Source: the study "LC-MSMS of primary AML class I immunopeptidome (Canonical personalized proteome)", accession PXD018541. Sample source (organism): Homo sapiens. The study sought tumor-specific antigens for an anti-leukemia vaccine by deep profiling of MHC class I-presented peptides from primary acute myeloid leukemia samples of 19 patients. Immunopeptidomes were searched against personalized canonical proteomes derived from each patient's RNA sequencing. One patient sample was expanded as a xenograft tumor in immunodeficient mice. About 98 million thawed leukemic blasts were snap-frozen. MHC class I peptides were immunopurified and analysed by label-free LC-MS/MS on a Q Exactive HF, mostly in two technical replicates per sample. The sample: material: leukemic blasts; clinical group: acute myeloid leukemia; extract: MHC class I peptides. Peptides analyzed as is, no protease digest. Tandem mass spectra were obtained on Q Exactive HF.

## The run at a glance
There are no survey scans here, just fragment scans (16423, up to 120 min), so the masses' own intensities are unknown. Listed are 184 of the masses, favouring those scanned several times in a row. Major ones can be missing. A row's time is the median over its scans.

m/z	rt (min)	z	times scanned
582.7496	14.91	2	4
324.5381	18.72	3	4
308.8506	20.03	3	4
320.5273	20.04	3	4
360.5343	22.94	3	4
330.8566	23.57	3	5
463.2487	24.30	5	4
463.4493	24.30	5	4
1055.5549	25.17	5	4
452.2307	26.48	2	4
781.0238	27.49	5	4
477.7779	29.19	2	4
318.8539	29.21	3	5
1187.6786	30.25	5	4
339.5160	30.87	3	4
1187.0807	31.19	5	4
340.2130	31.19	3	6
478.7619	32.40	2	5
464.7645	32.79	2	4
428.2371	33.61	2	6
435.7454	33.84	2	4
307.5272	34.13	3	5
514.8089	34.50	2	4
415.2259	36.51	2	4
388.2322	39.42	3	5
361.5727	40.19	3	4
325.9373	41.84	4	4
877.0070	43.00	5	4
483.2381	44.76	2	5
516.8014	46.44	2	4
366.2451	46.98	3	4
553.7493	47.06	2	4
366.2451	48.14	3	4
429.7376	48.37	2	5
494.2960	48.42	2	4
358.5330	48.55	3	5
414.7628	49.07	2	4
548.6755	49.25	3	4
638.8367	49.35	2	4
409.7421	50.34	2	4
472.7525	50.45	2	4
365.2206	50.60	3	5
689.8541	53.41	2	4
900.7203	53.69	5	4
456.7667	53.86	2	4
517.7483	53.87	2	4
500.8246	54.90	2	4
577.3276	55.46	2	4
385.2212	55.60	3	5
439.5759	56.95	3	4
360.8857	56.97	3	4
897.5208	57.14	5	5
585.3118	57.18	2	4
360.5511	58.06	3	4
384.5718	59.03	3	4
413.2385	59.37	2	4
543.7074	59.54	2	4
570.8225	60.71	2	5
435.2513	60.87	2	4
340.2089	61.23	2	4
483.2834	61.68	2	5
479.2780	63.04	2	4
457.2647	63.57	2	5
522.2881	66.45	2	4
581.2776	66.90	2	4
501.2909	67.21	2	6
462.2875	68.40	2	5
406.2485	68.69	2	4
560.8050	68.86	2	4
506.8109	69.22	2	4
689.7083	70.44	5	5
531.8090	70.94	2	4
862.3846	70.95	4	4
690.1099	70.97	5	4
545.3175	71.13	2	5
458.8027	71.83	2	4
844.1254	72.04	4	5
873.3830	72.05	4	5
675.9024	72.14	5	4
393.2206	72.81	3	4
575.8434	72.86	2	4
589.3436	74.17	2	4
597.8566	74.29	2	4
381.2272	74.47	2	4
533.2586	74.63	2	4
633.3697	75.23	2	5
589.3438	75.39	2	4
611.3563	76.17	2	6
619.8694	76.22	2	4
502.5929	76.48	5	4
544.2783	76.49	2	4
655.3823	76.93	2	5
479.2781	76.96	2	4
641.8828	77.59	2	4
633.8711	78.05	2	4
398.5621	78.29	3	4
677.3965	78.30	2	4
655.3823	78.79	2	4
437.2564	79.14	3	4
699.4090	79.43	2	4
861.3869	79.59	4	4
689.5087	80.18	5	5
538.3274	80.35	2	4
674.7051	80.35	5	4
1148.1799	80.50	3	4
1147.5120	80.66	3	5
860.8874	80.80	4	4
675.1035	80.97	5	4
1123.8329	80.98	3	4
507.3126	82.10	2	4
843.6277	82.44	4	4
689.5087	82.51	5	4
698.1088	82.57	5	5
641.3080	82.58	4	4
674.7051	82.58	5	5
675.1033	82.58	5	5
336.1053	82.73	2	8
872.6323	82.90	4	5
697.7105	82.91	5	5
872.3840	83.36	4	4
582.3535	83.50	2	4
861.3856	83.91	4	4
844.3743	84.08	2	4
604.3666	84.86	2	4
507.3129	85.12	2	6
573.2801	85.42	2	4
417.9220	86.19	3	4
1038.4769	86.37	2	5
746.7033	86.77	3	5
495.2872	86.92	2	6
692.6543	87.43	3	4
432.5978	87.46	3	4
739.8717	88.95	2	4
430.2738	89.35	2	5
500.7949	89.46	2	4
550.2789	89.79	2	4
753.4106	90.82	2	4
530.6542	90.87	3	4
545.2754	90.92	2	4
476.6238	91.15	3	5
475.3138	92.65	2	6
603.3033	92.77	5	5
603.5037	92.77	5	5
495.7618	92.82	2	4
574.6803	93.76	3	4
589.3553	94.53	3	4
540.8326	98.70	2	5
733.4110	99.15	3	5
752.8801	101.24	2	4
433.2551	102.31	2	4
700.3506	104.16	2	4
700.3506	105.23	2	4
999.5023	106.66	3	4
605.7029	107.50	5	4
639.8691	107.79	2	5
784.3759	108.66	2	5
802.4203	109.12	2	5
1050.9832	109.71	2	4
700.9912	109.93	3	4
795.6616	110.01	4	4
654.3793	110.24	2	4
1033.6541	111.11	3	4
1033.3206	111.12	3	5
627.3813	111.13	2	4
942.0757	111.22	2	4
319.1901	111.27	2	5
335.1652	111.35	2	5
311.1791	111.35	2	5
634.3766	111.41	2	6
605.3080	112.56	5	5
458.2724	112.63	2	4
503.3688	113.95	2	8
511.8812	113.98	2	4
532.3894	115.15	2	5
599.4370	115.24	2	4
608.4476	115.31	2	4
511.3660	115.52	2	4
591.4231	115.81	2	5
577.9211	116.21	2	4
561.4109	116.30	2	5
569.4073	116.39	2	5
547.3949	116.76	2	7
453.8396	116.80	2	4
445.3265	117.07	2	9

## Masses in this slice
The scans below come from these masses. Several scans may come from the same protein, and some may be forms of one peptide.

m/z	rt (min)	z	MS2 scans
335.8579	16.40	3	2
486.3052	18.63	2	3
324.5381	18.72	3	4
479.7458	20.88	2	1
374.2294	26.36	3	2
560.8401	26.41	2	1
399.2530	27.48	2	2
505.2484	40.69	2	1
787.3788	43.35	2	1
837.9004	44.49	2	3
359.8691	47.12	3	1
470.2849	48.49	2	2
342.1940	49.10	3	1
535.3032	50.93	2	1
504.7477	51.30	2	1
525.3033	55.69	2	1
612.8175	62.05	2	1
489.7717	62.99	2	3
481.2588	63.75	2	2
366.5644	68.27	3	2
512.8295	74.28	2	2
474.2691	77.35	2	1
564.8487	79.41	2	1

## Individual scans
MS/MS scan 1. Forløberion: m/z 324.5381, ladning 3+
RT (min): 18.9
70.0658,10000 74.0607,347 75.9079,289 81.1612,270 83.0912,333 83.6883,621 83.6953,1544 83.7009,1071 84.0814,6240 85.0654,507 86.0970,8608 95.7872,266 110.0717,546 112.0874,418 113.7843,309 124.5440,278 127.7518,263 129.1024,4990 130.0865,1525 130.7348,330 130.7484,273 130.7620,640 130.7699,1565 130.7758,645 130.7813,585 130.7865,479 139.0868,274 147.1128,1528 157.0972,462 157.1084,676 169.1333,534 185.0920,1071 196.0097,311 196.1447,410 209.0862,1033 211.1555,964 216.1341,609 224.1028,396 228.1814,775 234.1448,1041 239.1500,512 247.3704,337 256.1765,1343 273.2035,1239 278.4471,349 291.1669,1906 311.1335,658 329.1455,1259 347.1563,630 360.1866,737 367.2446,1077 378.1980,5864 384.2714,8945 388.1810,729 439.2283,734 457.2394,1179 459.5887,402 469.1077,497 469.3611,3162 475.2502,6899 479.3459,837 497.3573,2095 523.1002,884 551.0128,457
Sequence: RVKLPSGSK
Conf.: confident
Next best: -
Peak labels:
ion	m/z
y1+	147.11
y1++	74.06
y2+	234.14
y3+	291.17
y4+	378.20
y5+	475.25
b2+	256.18
b3+	384.27
b4+	497.36
y1-H2O+	129.10
y1-NH3+	130.09
y2-H2O+	216.13
y4-H2O+	360.19
y5-H2O+	457.24
b2-NH3+	239.15
b3-NH3+	367.24
b4-H2O+	479.35
a2+	228.18
a4+	469.36
internal PS-CO	157.10
internal PS	185.09
internal PSGS	329.15
imm P	70.07
imm K-NH3	84.08
imm L/I	86.10
imm R-NH3	112.09

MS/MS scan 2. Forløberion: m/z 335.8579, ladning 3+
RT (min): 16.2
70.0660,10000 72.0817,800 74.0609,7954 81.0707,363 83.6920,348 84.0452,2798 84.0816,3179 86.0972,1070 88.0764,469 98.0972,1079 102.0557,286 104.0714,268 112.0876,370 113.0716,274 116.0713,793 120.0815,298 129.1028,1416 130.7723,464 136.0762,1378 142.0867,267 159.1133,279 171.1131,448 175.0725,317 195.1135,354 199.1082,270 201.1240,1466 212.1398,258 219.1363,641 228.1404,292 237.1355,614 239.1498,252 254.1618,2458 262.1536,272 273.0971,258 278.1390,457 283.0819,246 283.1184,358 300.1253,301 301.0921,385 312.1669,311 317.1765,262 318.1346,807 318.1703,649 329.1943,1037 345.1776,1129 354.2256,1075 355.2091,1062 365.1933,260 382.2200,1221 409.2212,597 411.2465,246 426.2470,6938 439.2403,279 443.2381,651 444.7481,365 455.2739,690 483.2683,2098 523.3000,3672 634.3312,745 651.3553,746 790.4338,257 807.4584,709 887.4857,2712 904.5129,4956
Sequence: TPRQPPRGP
Conf.: confident
Next best: -
Peak labels:
ion	m/z
y1+	116.07
y3+	329.19
y4+	426.25
y5+	523.30
y5++	262.15
y6+	651.36
y7+	807.46
y8+	904.51
b2+	199.11
b3+	355.21
b4+	483.27
y3-NH3+	312.17
y4-NH3+	409.22
y6-NH3+	634.33
y7-NH3+	790.43
y8-NH3+	887.49
a1+	74.06
a2+	171.11
a4+	455.27
internal PP	195.11
internal PR	254.16
internal PRQ	382.22
imm P	70.07
imm Q-NH3	84.05
imm R-NH3	112.09

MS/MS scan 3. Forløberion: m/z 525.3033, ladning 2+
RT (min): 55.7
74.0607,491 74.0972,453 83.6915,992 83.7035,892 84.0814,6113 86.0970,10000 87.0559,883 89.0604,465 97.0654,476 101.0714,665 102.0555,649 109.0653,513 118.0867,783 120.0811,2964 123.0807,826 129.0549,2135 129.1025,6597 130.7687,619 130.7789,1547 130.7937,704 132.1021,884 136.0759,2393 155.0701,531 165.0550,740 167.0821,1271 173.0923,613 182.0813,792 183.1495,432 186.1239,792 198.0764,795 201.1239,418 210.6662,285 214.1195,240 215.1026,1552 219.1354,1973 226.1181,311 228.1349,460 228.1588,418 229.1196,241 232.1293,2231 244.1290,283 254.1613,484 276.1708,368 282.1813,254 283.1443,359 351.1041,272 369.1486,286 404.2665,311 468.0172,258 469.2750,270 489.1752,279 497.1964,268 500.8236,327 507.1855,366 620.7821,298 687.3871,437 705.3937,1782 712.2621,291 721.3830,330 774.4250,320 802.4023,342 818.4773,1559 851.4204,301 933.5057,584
Sequence: KFKDSVINV
Conf.: confident
Next best: -
Peak labels:
ion	m/z
y1+	118.09
y2+	232.13
b2+	276.17
b3+	404.27
b6+	705.39
b7+	818.48
y2-H2O+	214.12
y2-NH3+	215.10
b6-H2O+	687.39
imm K-NH3	84.08
imm L/I	86.10
imm N	87.06
imm F	120.08

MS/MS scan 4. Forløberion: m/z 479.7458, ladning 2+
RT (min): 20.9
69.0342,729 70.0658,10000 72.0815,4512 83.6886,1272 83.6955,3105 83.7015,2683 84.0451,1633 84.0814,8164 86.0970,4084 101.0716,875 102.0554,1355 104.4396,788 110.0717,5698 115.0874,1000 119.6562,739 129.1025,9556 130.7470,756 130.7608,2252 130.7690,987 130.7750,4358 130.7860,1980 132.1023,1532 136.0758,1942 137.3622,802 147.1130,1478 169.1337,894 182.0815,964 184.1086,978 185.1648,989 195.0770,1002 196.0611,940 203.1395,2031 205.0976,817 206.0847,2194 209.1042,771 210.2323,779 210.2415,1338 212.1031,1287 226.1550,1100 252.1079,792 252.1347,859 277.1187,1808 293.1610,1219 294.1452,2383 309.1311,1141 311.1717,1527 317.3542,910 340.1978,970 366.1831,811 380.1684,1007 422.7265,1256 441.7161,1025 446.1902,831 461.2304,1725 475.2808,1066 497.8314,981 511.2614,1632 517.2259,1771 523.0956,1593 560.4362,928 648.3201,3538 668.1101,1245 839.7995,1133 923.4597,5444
Sequence: NPVHNGHAL
Conf.: confident
Next best: -
Peak labels:
ion	m/z
y1+	132.10
y2+	203.14
y3+	340.20
y5+	511.26
y6+	648.32
y8++	422.73
b2+	212.10
b3+	311.17
b2-NH3+	195.08
b3-H2O+	293.16
b3-NH3+	294.15
a2+	184.11
internal HNG	309.13
internal NGHA	380.17
internal HNGH	446.19
imm P	70.07
imm V	72.08
imm L/I	86.10
imm H	110.07

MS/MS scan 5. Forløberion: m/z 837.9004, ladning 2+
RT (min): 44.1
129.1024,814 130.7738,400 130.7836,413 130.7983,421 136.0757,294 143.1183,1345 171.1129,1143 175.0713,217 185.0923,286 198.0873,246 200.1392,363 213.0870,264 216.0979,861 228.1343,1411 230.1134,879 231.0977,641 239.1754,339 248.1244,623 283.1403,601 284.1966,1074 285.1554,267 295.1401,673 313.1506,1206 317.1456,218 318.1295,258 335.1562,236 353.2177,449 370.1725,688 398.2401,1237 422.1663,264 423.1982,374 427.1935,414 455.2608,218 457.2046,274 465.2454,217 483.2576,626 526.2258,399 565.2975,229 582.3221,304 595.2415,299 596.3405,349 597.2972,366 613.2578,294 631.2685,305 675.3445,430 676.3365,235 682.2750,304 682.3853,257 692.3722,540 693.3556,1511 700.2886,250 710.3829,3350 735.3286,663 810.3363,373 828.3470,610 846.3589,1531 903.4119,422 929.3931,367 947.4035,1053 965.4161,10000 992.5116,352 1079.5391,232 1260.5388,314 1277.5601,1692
Sequence: GILNPSQPGQSSSSSQT
Conf.: confident
Next best: -
Peak labels:
ion	m/z
y2+	248.12
y3+	335.16
y10+	965.42
y13+	1277.56
b2+	171.11
b3+	284.20
b4+	398.24
b6+	582.32
b7+	710.38
b10+	992.51
b11+	1079.54
y2-H2O+	230.11
y2-NH3+	231.10
y3-H2O+	317.15
y3-NH3+	318.13
y10-H2O+	947.40
y13-NH3+	1260.54
b6-NH3+	565.30
b7-H2O+	692.37
b7-NH3+	693.36
a2+	143.12
a7+	682.39
internal SS	175.07
internal PS	185.09
internal SQ-H2O	198.09
internal LN-CO	200.14
internal SQ	216.10
internal LN	228.13
internal QPG	283.14
internal PSQ-H2O	295.14
internal PSQ	313.15
internal SQPG	370.17
internal NPSQ	427.19
internal PGQSS	457.20

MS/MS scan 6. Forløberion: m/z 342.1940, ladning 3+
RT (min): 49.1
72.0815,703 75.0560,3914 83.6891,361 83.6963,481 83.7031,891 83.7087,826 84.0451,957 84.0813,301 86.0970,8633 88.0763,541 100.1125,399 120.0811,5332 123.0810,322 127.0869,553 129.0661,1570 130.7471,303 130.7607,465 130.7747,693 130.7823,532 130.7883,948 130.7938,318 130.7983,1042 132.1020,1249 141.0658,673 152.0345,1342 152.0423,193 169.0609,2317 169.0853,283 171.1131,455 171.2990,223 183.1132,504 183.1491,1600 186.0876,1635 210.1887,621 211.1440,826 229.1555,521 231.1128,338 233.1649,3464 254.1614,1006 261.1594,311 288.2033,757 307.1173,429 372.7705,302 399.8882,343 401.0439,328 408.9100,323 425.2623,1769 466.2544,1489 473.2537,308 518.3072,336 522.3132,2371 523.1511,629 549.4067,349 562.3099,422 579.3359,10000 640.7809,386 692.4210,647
Sequence: GQFIGPHRI
Conf.: confident
Next best: -
Peak labels:
ion	m/z
y1+	132.10
y2+	288.20
y3+	425.26
y4+	522.31
y5+	579.34
y6+	692.42
b2+	186.09
y5-NH3+	562.31
b2-NH3+	169.06
internal IG	171.11
internal FI-CO	233.16
internal FI	261.16
imm Q-NH3	84.05
imm L/I	86.10
imm F	120.08

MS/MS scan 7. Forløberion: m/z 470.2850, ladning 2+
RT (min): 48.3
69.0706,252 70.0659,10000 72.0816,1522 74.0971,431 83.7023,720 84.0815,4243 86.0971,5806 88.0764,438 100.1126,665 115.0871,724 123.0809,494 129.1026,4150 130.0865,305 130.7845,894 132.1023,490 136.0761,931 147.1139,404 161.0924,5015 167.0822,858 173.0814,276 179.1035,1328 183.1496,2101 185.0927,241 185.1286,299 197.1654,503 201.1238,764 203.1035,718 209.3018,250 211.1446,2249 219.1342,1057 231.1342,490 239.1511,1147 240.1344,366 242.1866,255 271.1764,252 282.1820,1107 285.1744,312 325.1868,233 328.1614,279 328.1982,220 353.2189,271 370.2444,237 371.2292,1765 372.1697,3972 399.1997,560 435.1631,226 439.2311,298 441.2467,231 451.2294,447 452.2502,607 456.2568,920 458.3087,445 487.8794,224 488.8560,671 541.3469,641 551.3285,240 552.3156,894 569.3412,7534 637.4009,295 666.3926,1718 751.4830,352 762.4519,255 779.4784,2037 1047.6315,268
Sequence: KQAQIPLAA
Conf.: confident
Next best: -
Peak labels:
ion	m/z
y2+	161.09
y4+	371.23
b3+	328.20
b4+	456.26
b5+	569.34
b5++	285.17
b6+	666.39
b7+	779.48
y4-H2O+	353.22
b2-H2O+	239.15
b2-NH3+	240.13
b4-NH3+	439.23
b5-H2O+	551.33
b5-NH3+	552.32
b6-NH3++	325.19
b7-NH3+	762.45
a5+	541.35
a7+	751.48
internal IP-CO	183.15
internal LA	185.13
internal IP	211.14
internal PLA	282.18
internal QAQ	328.16
internal QAQI	441.25
imm P	70.07
imm K-NH3	84.08
imm L/I	86.10

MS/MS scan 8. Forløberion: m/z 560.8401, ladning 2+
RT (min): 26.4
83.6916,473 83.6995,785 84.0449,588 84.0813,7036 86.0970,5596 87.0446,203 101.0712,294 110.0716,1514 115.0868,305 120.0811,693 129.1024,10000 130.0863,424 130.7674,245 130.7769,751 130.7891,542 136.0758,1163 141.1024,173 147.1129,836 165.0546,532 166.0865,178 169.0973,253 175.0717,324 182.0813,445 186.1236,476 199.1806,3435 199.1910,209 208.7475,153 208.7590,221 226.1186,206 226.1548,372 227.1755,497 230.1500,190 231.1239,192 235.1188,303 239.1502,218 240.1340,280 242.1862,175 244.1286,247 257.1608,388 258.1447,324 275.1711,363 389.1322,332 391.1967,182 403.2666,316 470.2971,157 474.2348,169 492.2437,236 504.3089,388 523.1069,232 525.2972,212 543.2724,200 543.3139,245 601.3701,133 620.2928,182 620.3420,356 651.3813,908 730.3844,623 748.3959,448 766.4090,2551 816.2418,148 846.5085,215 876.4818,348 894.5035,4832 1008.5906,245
Sequence: IIKDFTKQK
Conf.: confident
Next best: -
Peak labels:
ion	m/z
y1+	147.11
y2+	275.17
y3+	403.27
y4+	504.31
y5+	651.38
y6+	766.41
y7+	894.50
b2+	227.18
b4+	470.30
b7+	846.51
y1-H2O+	129.10
y1-NH3+	130.09
y2-H2O+	257.16
y2-NH3+	258.14
y6-H2O+	748.40
a2+	199.18
internal TK	230.15
internal IK	242.19
internal KD	244.13
internal KDF	391.20
internal KDFT	492.24
imm Q-NH3	84.04
imm K-NH3	84.08
imm L/I	86.10
imm Q	101.07
imm F	120.08

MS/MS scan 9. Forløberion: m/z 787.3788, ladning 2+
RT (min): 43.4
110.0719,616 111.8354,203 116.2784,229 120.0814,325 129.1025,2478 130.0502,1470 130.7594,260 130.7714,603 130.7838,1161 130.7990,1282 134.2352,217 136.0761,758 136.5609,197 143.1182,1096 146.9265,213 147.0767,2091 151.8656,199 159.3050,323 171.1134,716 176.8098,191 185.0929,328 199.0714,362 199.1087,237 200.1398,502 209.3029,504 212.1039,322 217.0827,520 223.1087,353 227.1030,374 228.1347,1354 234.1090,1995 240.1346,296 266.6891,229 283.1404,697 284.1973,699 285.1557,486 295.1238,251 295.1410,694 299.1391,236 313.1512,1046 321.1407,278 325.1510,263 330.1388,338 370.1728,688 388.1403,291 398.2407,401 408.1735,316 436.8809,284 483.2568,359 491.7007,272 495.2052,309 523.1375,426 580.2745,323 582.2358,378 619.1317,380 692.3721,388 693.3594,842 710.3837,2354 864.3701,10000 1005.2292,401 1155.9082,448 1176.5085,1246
Compared with scan 5, this peptide measures about 101.04 Da lighter. Recurring here: scan 5's b2+, b3+, b4+ and b7+. Shifted by that mass: that scan's y2+ to 147.08 (y1+ here), y3+ to 234.11 (y2+ here), y10+ to 864.37 (y9+ here), y13+ to 1176.51 (y12+ here).
Sequence: GILNPSQPGQSSSSSQ
Conf.: confident
Next best: -
Peak labels:
ion	m/z
y1+	147.08
y2+	234.11
y3+	321.14
y4+	408.17
y5+	495.21
y6+	582.24
y9+	864.37
y12+	1176.51
b2+	171.11
b3+	284.20
b4+	398.24
b7+	710.38
y1-NH3+	130.05
y2-NH3+	217.08
b7-H2O+	692.37
b7-NH3+	693.36
a2+	143.12
internal PS	185.09
internal LN-CO	200.14
internal NP	212.10
internal LN	228.13
internal QPG	283.14
internal PSQ-H2O	295.14
internal PSQ	313.15
internal SQPG	370.17

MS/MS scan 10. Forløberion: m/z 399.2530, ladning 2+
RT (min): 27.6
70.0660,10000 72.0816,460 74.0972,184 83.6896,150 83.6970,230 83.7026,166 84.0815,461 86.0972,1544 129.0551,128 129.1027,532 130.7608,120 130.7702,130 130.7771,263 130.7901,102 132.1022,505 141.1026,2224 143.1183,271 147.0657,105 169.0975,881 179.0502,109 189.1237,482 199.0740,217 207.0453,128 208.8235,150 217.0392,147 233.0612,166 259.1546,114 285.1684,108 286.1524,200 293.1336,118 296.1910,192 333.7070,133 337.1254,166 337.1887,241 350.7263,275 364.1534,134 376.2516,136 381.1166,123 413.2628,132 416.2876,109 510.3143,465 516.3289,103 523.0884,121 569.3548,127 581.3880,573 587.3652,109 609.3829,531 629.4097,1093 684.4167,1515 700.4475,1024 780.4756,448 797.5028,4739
Sequence: PAGRKVGL
Conf.: confident
Next best: -
Peak labels:
ion	m/z
y1+	132.10
y2+	189.12
y4+	416.29
y6+	629.41
y7+	700.45
y7++	350.73
b2+	169.10
b5+	510.31
b6+	609.38
b7++	333.71
b6-H2O++	296.19
a2+	141.10
a6+	581.39
parent+	797.50
internal AGR	285.17
internal AGRK	413.26
imm P	70.07
imm V	72.08
imm K-NH3	84.08
imm L/I	86.10

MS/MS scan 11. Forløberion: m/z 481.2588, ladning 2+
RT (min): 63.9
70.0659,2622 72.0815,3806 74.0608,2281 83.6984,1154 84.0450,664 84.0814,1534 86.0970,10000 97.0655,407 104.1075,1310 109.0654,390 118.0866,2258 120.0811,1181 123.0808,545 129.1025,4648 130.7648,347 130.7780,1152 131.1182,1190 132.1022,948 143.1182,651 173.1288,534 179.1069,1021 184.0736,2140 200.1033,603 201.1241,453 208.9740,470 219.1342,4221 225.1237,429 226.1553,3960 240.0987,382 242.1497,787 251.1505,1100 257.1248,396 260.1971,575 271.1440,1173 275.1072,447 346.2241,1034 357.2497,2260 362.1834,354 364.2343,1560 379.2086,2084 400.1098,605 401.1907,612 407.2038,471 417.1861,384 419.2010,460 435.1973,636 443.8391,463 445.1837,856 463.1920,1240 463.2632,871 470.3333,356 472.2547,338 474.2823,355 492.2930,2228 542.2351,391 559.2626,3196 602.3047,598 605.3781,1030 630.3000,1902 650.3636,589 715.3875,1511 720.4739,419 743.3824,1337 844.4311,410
Sequence: [Gln->pyro-Glu]-QQYRALTV
Conf.: confident
Next best: -
Peak labels:
ion	m/z
y1+	118.09
y2+	219.13
b2+	240.10
b4+	559.26
b5+	630.30
b6+	743.38
b7+	844.43
y2-H2O+	201.12
b4-NH3+	542.24
a1+	84.05
a5+	602.30
a6+	715.39
parent-H2O++	472.25
imm V	72.08
imm T	74.06
imm L/I	86.10

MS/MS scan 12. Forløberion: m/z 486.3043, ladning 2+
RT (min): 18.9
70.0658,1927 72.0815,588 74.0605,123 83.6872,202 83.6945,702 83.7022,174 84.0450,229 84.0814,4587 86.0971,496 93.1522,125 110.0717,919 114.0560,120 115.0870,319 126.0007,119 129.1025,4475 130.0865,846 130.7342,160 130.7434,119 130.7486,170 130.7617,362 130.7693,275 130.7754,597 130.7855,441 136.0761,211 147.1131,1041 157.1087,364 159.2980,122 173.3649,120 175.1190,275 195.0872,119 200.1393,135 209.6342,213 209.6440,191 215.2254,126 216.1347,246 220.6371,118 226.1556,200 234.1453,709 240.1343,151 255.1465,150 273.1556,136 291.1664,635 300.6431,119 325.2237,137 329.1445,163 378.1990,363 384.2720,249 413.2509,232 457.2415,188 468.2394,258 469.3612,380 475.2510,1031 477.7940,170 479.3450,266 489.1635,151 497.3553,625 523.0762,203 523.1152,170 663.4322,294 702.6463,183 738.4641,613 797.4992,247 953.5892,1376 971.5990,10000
The same neutral mass as scan 1, in a different charge state and at about the same time. The peaks in common include that scan's b3+, b4+, y1+, y2+, y3+, y4+ and y5+.
Sequence: RVKLPSGSK
Conf.: confident
Next best: -
Peak labels:
ion	m/z
y1+	147.11
y2+	234.15
y3+	291.17
y4+	378.20
y5+	475.25
b3+	384.27
b4+	497.36
b7+	738.46
b8++	413.25
y1-H2O+	129.10
y1-NH3+	130.09
y2-H2O+	216.13
y3-H2O+	273.16
y5-H2O+	457.24
b4-H2O+	479.35
b6-H2O+	663.43
a4+	469.36
parent-NH3++	477.79
parent+	971.60
internal PSGS	329.14
imm P	70.07
imm V	72.08
imm K-NH3	84.08
imm L/I	86.10

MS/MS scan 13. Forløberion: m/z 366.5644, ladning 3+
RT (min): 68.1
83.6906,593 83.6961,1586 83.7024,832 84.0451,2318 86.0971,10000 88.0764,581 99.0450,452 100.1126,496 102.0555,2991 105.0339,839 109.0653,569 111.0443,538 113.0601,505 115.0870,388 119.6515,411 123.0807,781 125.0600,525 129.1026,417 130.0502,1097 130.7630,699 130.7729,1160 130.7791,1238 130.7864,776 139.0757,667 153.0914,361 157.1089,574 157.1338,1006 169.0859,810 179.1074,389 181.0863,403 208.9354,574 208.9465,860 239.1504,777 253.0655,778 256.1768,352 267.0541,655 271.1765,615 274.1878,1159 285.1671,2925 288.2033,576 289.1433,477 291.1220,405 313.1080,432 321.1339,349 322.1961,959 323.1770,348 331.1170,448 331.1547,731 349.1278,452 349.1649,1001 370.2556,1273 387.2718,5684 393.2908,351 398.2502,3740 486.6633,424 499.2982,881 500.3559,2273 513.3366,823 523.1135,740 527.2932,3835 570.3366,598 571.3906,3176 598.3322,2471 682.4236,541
Sequence: RQLEAIVRI
Conf.: confident
Next best: -
Peak labels:
ion	m/z
y2+	288.20
y3+	387.27
y4+	500.36
y5+	571.39
b2+	285.17
b3+	398.25
b4+	527.29
b5+	598.33
y2-NH3+	271.18
y6-H2O+	682.42
a3+	370.26
a4+	499.30
a5+	570.34
internal VR	256.18
imm E-H2O	84.05
imm L/I	86.10
imm E	102.06

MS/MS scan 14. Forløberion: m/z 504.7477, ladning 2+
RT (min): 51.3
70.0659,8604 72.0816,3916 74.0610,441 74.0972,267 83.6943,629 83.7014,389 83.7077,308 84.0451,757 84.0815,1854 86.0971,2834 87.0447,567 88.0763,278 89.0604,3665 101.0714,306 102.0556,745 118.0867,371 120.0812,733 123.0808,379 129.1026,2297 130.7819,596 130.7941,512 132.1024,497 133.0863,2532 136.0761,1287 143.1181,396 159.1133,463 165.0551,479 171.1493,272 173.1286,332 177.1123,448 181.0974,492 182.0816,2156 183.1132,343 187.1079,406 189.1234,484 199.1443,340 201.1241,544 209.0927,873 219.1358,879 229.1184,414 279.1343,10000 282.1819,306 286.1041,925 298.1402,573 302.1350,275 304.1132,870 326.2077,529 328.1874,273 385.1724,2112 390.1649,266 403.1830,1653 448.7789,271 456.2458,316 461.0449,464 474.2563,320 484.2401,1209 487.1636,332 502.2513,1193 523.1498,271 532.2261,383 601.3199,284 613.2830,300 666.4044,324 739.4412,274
Sequence: VSDTVVEPY
Conf.: confident
Next best: -
Peak labels:
ion	m/z
y1+	182.08
y2+	279.13
b2+	187.11
b3+	302.14
b4+	403.18
b5+	502.25
b6+	601.32
y3-H2O+	390.16
b4-H2O+	385.17
b5-H2O+	484.24
a2+	159.11
a5+	474.26
internal VV-CO	171.15
internal TV-CO	173.13
internal TV-H2O	183.11
internal VV	199.14
internal TV	201.12
internal VE	229.12
internal SDT-H2O	286.10
internal SDT	304.11
internal VVE	328.19
imm P	70.07
imm V	72.08
imm T	74.06
imm E-H2O	84.05
imm E	102.06
imm Y	136.08

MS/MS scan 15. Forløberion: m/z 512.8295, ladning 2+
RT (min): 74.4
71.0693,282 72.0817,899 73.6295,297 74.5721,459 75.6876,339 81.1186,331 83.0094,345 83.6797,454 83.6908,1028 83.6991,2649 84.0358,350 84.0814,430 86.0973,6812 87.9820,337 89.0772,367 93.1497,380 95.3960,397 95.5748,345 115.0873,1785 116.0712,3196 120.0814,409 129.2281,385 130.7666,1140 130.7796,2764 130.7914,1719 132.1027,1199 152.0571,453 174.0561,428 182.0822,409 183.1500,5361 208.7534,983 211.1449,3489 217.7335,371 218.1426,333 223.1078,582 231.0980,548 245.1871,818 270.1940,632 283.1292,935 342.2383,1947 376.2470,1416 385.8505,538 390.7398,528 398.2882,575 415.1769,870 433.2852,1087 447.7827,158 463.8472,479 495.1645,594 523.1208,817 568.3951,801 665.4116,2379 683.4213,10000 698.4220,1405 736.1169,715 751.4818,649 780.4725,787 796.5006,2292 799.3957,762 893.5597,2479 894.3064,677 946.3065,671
Sequence: RIKIGDPLL
Conf.: confident
Next best: -
Peak labels:
ion	m/z
y1+	132.10
y2+	245.19
y3+	342.24
b2+	270.19
b3+	398.29
b5+	568.40
b6+	683.42
b7+	780.47
b7++	390.74
b8+	893.56
b6-H2O+	665.41
imm K-NH3	84.08
imm L/I	86.10

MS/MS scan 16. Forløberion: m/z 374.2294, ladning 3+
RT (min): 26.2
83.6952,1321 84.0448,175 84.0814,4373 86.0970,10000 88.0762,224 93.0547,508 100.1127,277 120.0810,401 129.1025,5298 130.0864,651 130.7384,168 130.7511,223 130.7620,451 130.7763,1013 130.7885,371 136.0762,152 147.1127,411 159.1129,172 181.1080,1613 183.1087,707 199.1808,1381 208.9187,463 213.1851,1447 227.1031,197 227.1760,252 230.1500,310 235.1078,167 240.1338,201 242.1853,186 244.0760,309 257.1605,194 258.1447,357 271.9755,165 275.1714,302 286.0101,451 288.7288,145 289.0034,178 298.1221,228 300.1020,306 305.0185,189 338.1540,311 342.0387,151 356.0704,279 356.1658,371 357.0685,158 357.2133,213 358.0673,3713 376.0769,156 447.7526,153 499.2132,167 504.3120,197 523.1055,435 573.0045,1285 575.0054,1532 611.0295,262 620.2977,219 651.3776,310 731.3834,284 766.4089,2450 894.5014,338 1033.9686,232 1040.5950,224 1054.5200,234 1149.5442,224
Same neutral mass as scan 8, in a different charge state and at about the same time. Shared peaks include scan 8's b2+, y1+, y2+, y4+, y5+, y6+ and y7+.
Sequence: IIKDFTKQK
Conf.: confident
Next best: -
Peak labels:
ion	m/z
y1+	147.11
y2+	275.17
y4+	504.31
y5+	651.38
y6+	766.41
y7+	894.50
y7++	447.75
b2+	227.18
y1-H2O+	129.10
y1-NH3+	130.09
y2-H2O+	257.16
y2-NH3+	258.14
a2+	199.18
internal IKD	357.21
imm Q-NH3	84.04
imm K-NH3	84.08
imm L/I	86.10
imm F	120.08

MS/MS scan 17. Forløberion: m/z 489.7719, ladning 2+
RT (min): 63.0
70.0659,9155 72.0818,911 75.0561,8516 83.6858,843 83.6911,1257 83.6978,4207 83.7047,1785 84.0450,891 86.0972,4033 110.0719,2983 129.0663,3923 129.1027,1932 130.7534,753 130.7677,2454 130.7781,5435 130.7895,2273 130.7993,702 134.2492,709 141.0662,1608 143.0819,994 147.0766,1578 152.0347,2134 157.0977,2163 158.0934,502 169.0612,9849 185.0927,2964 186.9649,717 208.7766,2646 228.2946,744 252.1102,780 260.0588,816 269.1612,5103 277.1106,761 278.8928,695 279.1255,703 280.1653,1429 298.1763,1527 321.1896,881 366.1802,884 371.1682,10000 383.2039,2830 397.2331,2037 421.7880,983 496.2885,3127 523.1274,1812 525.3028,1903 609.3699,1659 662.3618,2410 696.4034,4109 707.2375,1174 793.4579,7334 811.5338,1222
Sequence: GQPSIINHI
Conf.: confident
Next best: -
Peak labels:
ion	m/z
y2+	269.16
y3+	383.20
y4+	496.29
y5+	609.37
y6+	696.40
y7+	793.46
y7++	397.23
y3-NH3+	366.18
b2-NH3+	169.06
a2+	158.09
internal PS-CO	157.10
internal PS	185.09
internal NH	252.11
internal PSI-H2O	280.17
internal PSI	298.18
internal PSIIN	525.30
internal PSIINH	662.36
imm P	70.07
imm Q-NH3	84.05
imm L/I	86.10
imm H	110.07

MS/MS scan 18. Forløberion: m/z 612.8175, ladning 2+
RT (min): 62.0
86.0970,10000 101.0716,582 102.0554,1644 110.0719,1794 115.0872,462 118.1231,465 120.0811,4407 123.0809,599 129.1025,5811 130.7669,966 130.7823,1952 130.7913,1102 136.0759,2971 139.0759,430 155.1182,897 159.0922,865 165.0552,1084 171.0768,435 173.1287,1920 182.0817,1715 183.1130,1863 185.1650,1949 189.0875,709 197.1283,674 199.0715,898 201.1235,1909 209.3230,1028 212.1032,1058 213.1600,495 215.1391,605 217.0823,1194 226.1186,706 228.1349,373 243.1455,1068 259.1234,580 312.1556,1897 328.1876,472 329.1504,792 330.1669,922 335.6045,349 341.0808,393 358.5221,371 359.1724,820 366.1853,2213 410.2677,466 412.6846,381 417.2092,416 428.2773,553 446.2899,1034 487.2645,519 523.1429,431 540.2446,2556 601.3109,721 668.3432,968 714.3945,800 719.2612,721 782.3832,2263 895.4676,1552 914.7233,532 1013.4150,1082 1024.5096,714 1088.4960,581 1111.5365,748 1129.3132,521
Sequence: LSEINKPNFY
Conf.: confident
Next best: -
Peak labels:
ion	m/z
y1+	182.08
y2+	329.15
y4+	540.24
y5+	668.34
y6+	782.38
y7+	895.47
y8+	1024.51
y9+	1111.54
b2+	201.12
b3+	330.17
b2-H2O+	183.11
b3-H2O+	312.16
a2+	173.13
internal SE-CO	189.09
internal SE-H2O	199.07
internal PN	212.10
internal SE	217.08
internal IN	228.13
internal NK	243.15
internal PNF	359.17
internal KPNF	487.26
imm L/I	86.10
imm E	102.06
imm F	120.08
imm Y	136.08

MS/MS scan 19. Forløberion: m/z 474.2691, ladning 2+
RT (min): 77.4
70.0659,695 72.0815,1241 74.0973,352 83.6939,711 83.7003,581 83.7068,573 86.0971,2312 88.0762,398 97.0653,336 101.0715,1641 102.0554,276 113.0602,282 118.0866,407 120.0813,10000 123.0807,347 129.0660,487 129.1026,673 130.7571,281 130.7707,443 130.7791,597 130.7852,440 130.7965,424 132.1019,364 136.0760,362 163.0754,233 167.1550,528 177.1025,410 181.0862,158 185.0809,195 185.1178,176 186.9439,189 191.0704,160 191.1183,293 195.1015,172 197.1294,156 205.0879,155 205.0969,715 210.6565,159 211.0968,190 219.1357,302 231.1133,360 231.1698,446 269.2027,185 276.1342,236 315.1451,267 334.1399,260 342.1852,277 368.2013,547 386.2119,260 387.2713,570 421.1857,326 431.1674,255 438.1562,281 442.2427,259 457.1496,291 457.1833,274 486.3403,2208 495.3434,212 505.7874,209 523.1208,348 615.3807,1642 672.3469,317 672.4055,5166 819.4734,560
Sequence: GAFGEVRLV
Conf.: confident
Next best: -
Peak labels:
ion	m/z
y1+	118.09
y2+	231.17
y3+	387.27
y4+	486.34
y5+	615.38
y6+	672.41
y7+	819.47
b2+	129.07
b3+	276.13
b4-H2O+	315.15
a2+	101.07
internal FG-CO	177.10
internal FG	205.10
internal FGE	334.14
internal GEVR	442.24
imm V	72.08
imm L/I	86.10
imm E	102.06
imm F	120.08

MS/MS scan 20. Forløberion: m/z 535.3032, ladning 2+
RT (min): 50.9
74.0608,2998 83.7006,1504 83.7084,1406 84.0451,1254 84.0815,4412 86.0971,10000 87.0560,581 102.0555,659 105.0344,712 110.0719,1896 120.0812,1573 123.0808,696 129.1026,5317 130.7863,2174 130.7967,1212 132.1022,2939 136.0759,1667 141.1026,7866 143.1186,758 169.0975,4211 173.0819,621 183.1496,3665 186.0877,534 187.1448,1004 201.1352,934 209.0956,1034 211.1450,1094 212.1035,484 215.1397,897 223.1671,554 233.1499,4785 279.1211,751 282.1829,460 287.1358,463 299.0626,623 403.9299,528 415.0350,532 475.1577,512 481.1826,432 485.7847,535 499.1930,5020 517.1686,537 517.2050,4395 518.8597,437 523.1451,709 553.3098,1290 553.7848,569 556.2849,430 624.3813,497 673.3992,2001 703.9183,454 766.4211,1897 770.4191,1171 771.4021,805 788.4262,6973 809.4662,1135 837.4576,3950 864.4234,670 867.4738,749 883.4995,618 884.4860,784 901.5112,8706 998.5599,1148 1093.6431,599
Sequence: APIDRVGQTI
Conf.: confident
Next best: -
Peak labels:
ion	m/z
y1+	132.10
y2+	233.15
y6+	673.40
y7+	788.43
y8+	901.51
y9+	998.56
b2+	169.10
b3+	282.18
b5+	553.31
b8+	837.46
y2-H2O+	215.14
y7-H2O+	770.42
y7-NH3+	771.40
y8-H2O+	883.50
y8-NH3+	884.49
a2+	141.10
a8+	809.47
internal PI-CO	183.15
internal GQ	186.09
internal PI	211.15
internal GQT	287.14
imm T	74.06
imm Q-NH3	84.05
imm L/I	86.10

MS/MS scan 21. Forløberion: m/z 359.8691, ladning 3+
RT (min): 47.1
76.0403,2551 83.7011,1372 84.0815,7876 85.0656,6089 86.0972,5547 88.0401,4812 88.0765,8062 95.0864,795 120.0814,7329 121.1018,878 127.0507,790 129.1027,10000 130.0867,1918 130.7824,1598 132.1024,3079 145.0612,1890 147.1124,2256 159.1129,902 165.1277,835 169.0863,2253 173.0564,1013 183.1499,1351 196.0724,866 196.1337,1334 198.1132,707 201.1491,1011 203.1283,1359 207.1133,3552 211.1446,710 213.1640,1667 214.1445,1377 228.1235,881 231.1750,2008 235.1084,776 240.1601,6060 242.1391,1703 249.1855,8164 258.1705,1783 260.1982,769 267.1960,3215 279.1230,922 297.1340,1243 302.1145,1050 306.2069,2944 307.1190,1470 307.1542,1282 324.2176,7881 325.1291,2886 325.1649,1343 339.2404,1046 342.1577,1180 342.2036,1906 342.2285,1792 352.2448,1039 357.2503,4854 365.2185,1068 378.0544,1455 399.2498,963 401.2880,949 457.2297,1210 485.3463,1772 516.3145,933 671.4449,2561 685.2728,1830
Sequence: DGSFSVKPLK
Conf.: confident
Next best: -
Peak labels:
ion	m/z
y1+	147.11
y2+	260.20
y3+	357.25
y4+	485.35
y6+	671.44
b2+	173.06
y1-H2O+	129.10
y1-NH3+	130.09
y3-H2O+	339.24
a1+	88.04
a2+	145.06
imm K-NH3	84.08
imm L/I	86.10
imm F	120.08

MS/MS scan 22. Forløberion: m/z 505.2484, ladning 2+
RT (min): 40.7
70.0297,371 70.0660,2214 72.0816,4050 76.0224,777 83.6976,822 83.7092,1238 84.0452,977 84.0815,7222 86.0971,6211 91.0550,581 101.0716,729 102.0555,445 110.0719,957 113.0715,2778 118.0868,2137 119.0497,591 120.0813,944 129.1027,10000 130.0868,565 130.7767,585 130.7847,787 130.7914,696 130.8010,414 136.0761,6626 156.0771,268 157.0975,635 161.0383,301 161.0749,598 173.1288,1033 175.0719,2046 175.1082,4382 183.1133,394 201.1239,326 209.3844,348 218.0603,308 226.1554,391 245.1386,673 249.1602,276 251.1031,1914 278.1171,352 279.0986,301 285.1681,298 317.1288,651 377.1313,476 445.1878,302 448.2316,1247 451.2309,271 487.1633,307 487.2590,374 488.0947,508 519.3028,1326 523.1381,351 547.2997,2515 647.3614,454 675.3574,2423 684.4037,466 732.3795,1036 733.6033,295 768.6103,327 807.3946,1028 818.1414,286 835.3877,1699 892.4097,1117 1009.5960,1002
Sequence: RQYVQGCGV
Conf.: confident
Next best: -
Peak labels:
ion	m/z
y1+	118.09
y2+	175.11
y3+	278.12
b2+	285.17
b3+	448.23
b4+	547.30
b5+	675.36
b6+	732.38
b7+	835.39
b8+	892.41
y2-H2O+	157.10
y4-H2O+	317.13
a4+	519.30
a5+	647.36
a7+	807.39
internal GCG	218.06
imm V	72.08
imm Q-NH3	84.05
imm Q	101.07
imm Y	136.08

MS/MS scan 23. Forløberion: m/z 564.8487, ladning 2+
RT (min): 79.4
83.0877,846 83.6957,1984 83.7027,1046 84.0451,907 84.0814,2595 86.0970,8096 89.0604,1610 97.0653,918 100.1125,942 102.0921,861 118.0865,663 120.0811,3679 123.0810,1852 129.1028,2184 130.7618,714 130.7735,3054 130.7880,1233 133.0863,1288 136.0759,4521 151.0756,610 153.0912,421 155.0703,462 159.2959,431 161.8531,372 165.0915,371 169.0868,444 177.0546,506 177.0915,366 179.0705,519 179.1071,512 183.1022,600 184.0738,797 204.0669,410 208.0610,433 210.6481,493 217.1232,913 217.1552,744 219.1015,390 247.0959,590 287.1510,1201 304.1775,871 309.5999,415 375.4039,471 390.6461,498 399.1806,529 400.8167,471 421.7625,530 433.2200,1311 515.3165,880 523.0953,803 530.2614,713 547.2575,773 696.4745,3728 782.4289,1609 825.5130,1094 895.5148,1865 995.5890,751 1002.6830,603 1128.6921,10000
Sequence: FREPRLLVV
Conf.: confident
Next best: -
Peak labels:
ion	m/z
y1+	118.09
y2+	217.16
y6+	696.47
y7+	825.51
b2+	304.18
b3+	433.22
b2-NH3+	287.15
b6-NH3+	782.43
b7-NH3+	895.51
parent+	1128.69
imm E-H2O	84.05
imm L/I	86.10
imm F	120.08

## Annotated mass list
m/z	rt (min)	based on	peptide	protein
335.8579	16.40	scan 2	TPRQPPRGP	FBXL6
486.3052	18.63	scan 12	RVKLPSGSK	RPL8
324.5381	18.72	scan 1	RVKLPSGSK	RPL8
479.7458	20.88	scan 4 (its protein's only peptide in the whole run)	NPVHNGHAL	PAPSS1 (or a close relative) (rests on one peptide)
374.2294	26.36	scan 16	IIKDFTKQK	MCM5
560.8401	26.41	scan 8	IIKDFTKQK	MCM5
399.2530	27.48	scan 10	PAGRKVGL	RPL8
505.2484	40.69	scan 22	RQYVQGCGV	LYZ
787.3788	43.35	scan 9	GILNPSQPGQSSSSSQ	CDSN, a contaminant
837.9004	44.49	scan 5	GILNPSQPGQSSSSSQT	CDSN, a contaminant
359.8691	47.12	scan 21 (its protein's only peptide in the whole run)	DGSFSVKPLK	MGRN1 (rests on one peptide)
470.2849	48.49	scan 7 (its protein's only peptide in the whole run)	KQAQIPLAA	SEC24D (rests on one peptide)
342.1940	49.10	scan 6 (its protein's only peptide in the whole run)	GQFIGPHRI	TXNRD1 (rests on one peptide)
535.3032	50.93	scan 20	APIDRVGQTI	HNRNPM
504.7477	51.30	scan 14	VSDTVVEPY	TUBB (or a close relative)
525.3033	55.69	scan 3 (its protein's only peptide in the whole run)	KFKDSVINV	MTMR4 (rests on one peptide)
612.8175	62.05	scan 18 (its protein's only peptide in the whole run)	LSEINKPNFY	DNTTIP2 (rests on one peptide)
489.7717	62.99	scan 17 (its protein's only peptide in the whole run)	GQPSIINHI	BTBD9 (rests on one peptide)
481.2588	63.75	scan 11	[Gln->pyro-Glu]-QQYRALTV	TUBB (or a close relative)
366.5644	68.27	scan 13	RQLEAIVRI	MCM5
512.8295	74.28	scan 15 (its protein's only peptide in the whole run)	RIKIGDPLL	ALDH9A1 (rests on one peptide)
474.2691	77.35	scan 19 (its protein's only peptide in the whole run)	GAFGEVRLV	STK38 (or a close relative) (rests on one peptide)
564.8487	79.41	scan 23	FREPRLLVV	RPSA

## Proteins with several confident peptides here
- Scans 1, 10 and 12: 2 peptides of Large ribosomal subunit protein uL2 (RPL8, P62917). These scans cover residues 147-155 and 230-237 of its 257 residues.
- Scans 5 and 9: 2 peptides of Corneodesmosin (CDSN, Q15517), a common contaminant. These scans cover residues 185-201 of its 529 residues.
- Scans 8, 13 and 16: 2 peptides of DNA replication licensing factor MCM5 (MCM5, P33992). These scans cover residues 611-619 and 694-702 of its 734 residues.
- Scans 11 and 14: 2 peptides of Tubulin beta chain (TUBB, P07437). These scans cover residues 175-183 and 279-286 of its 444 residues. Each could also come from a close relative.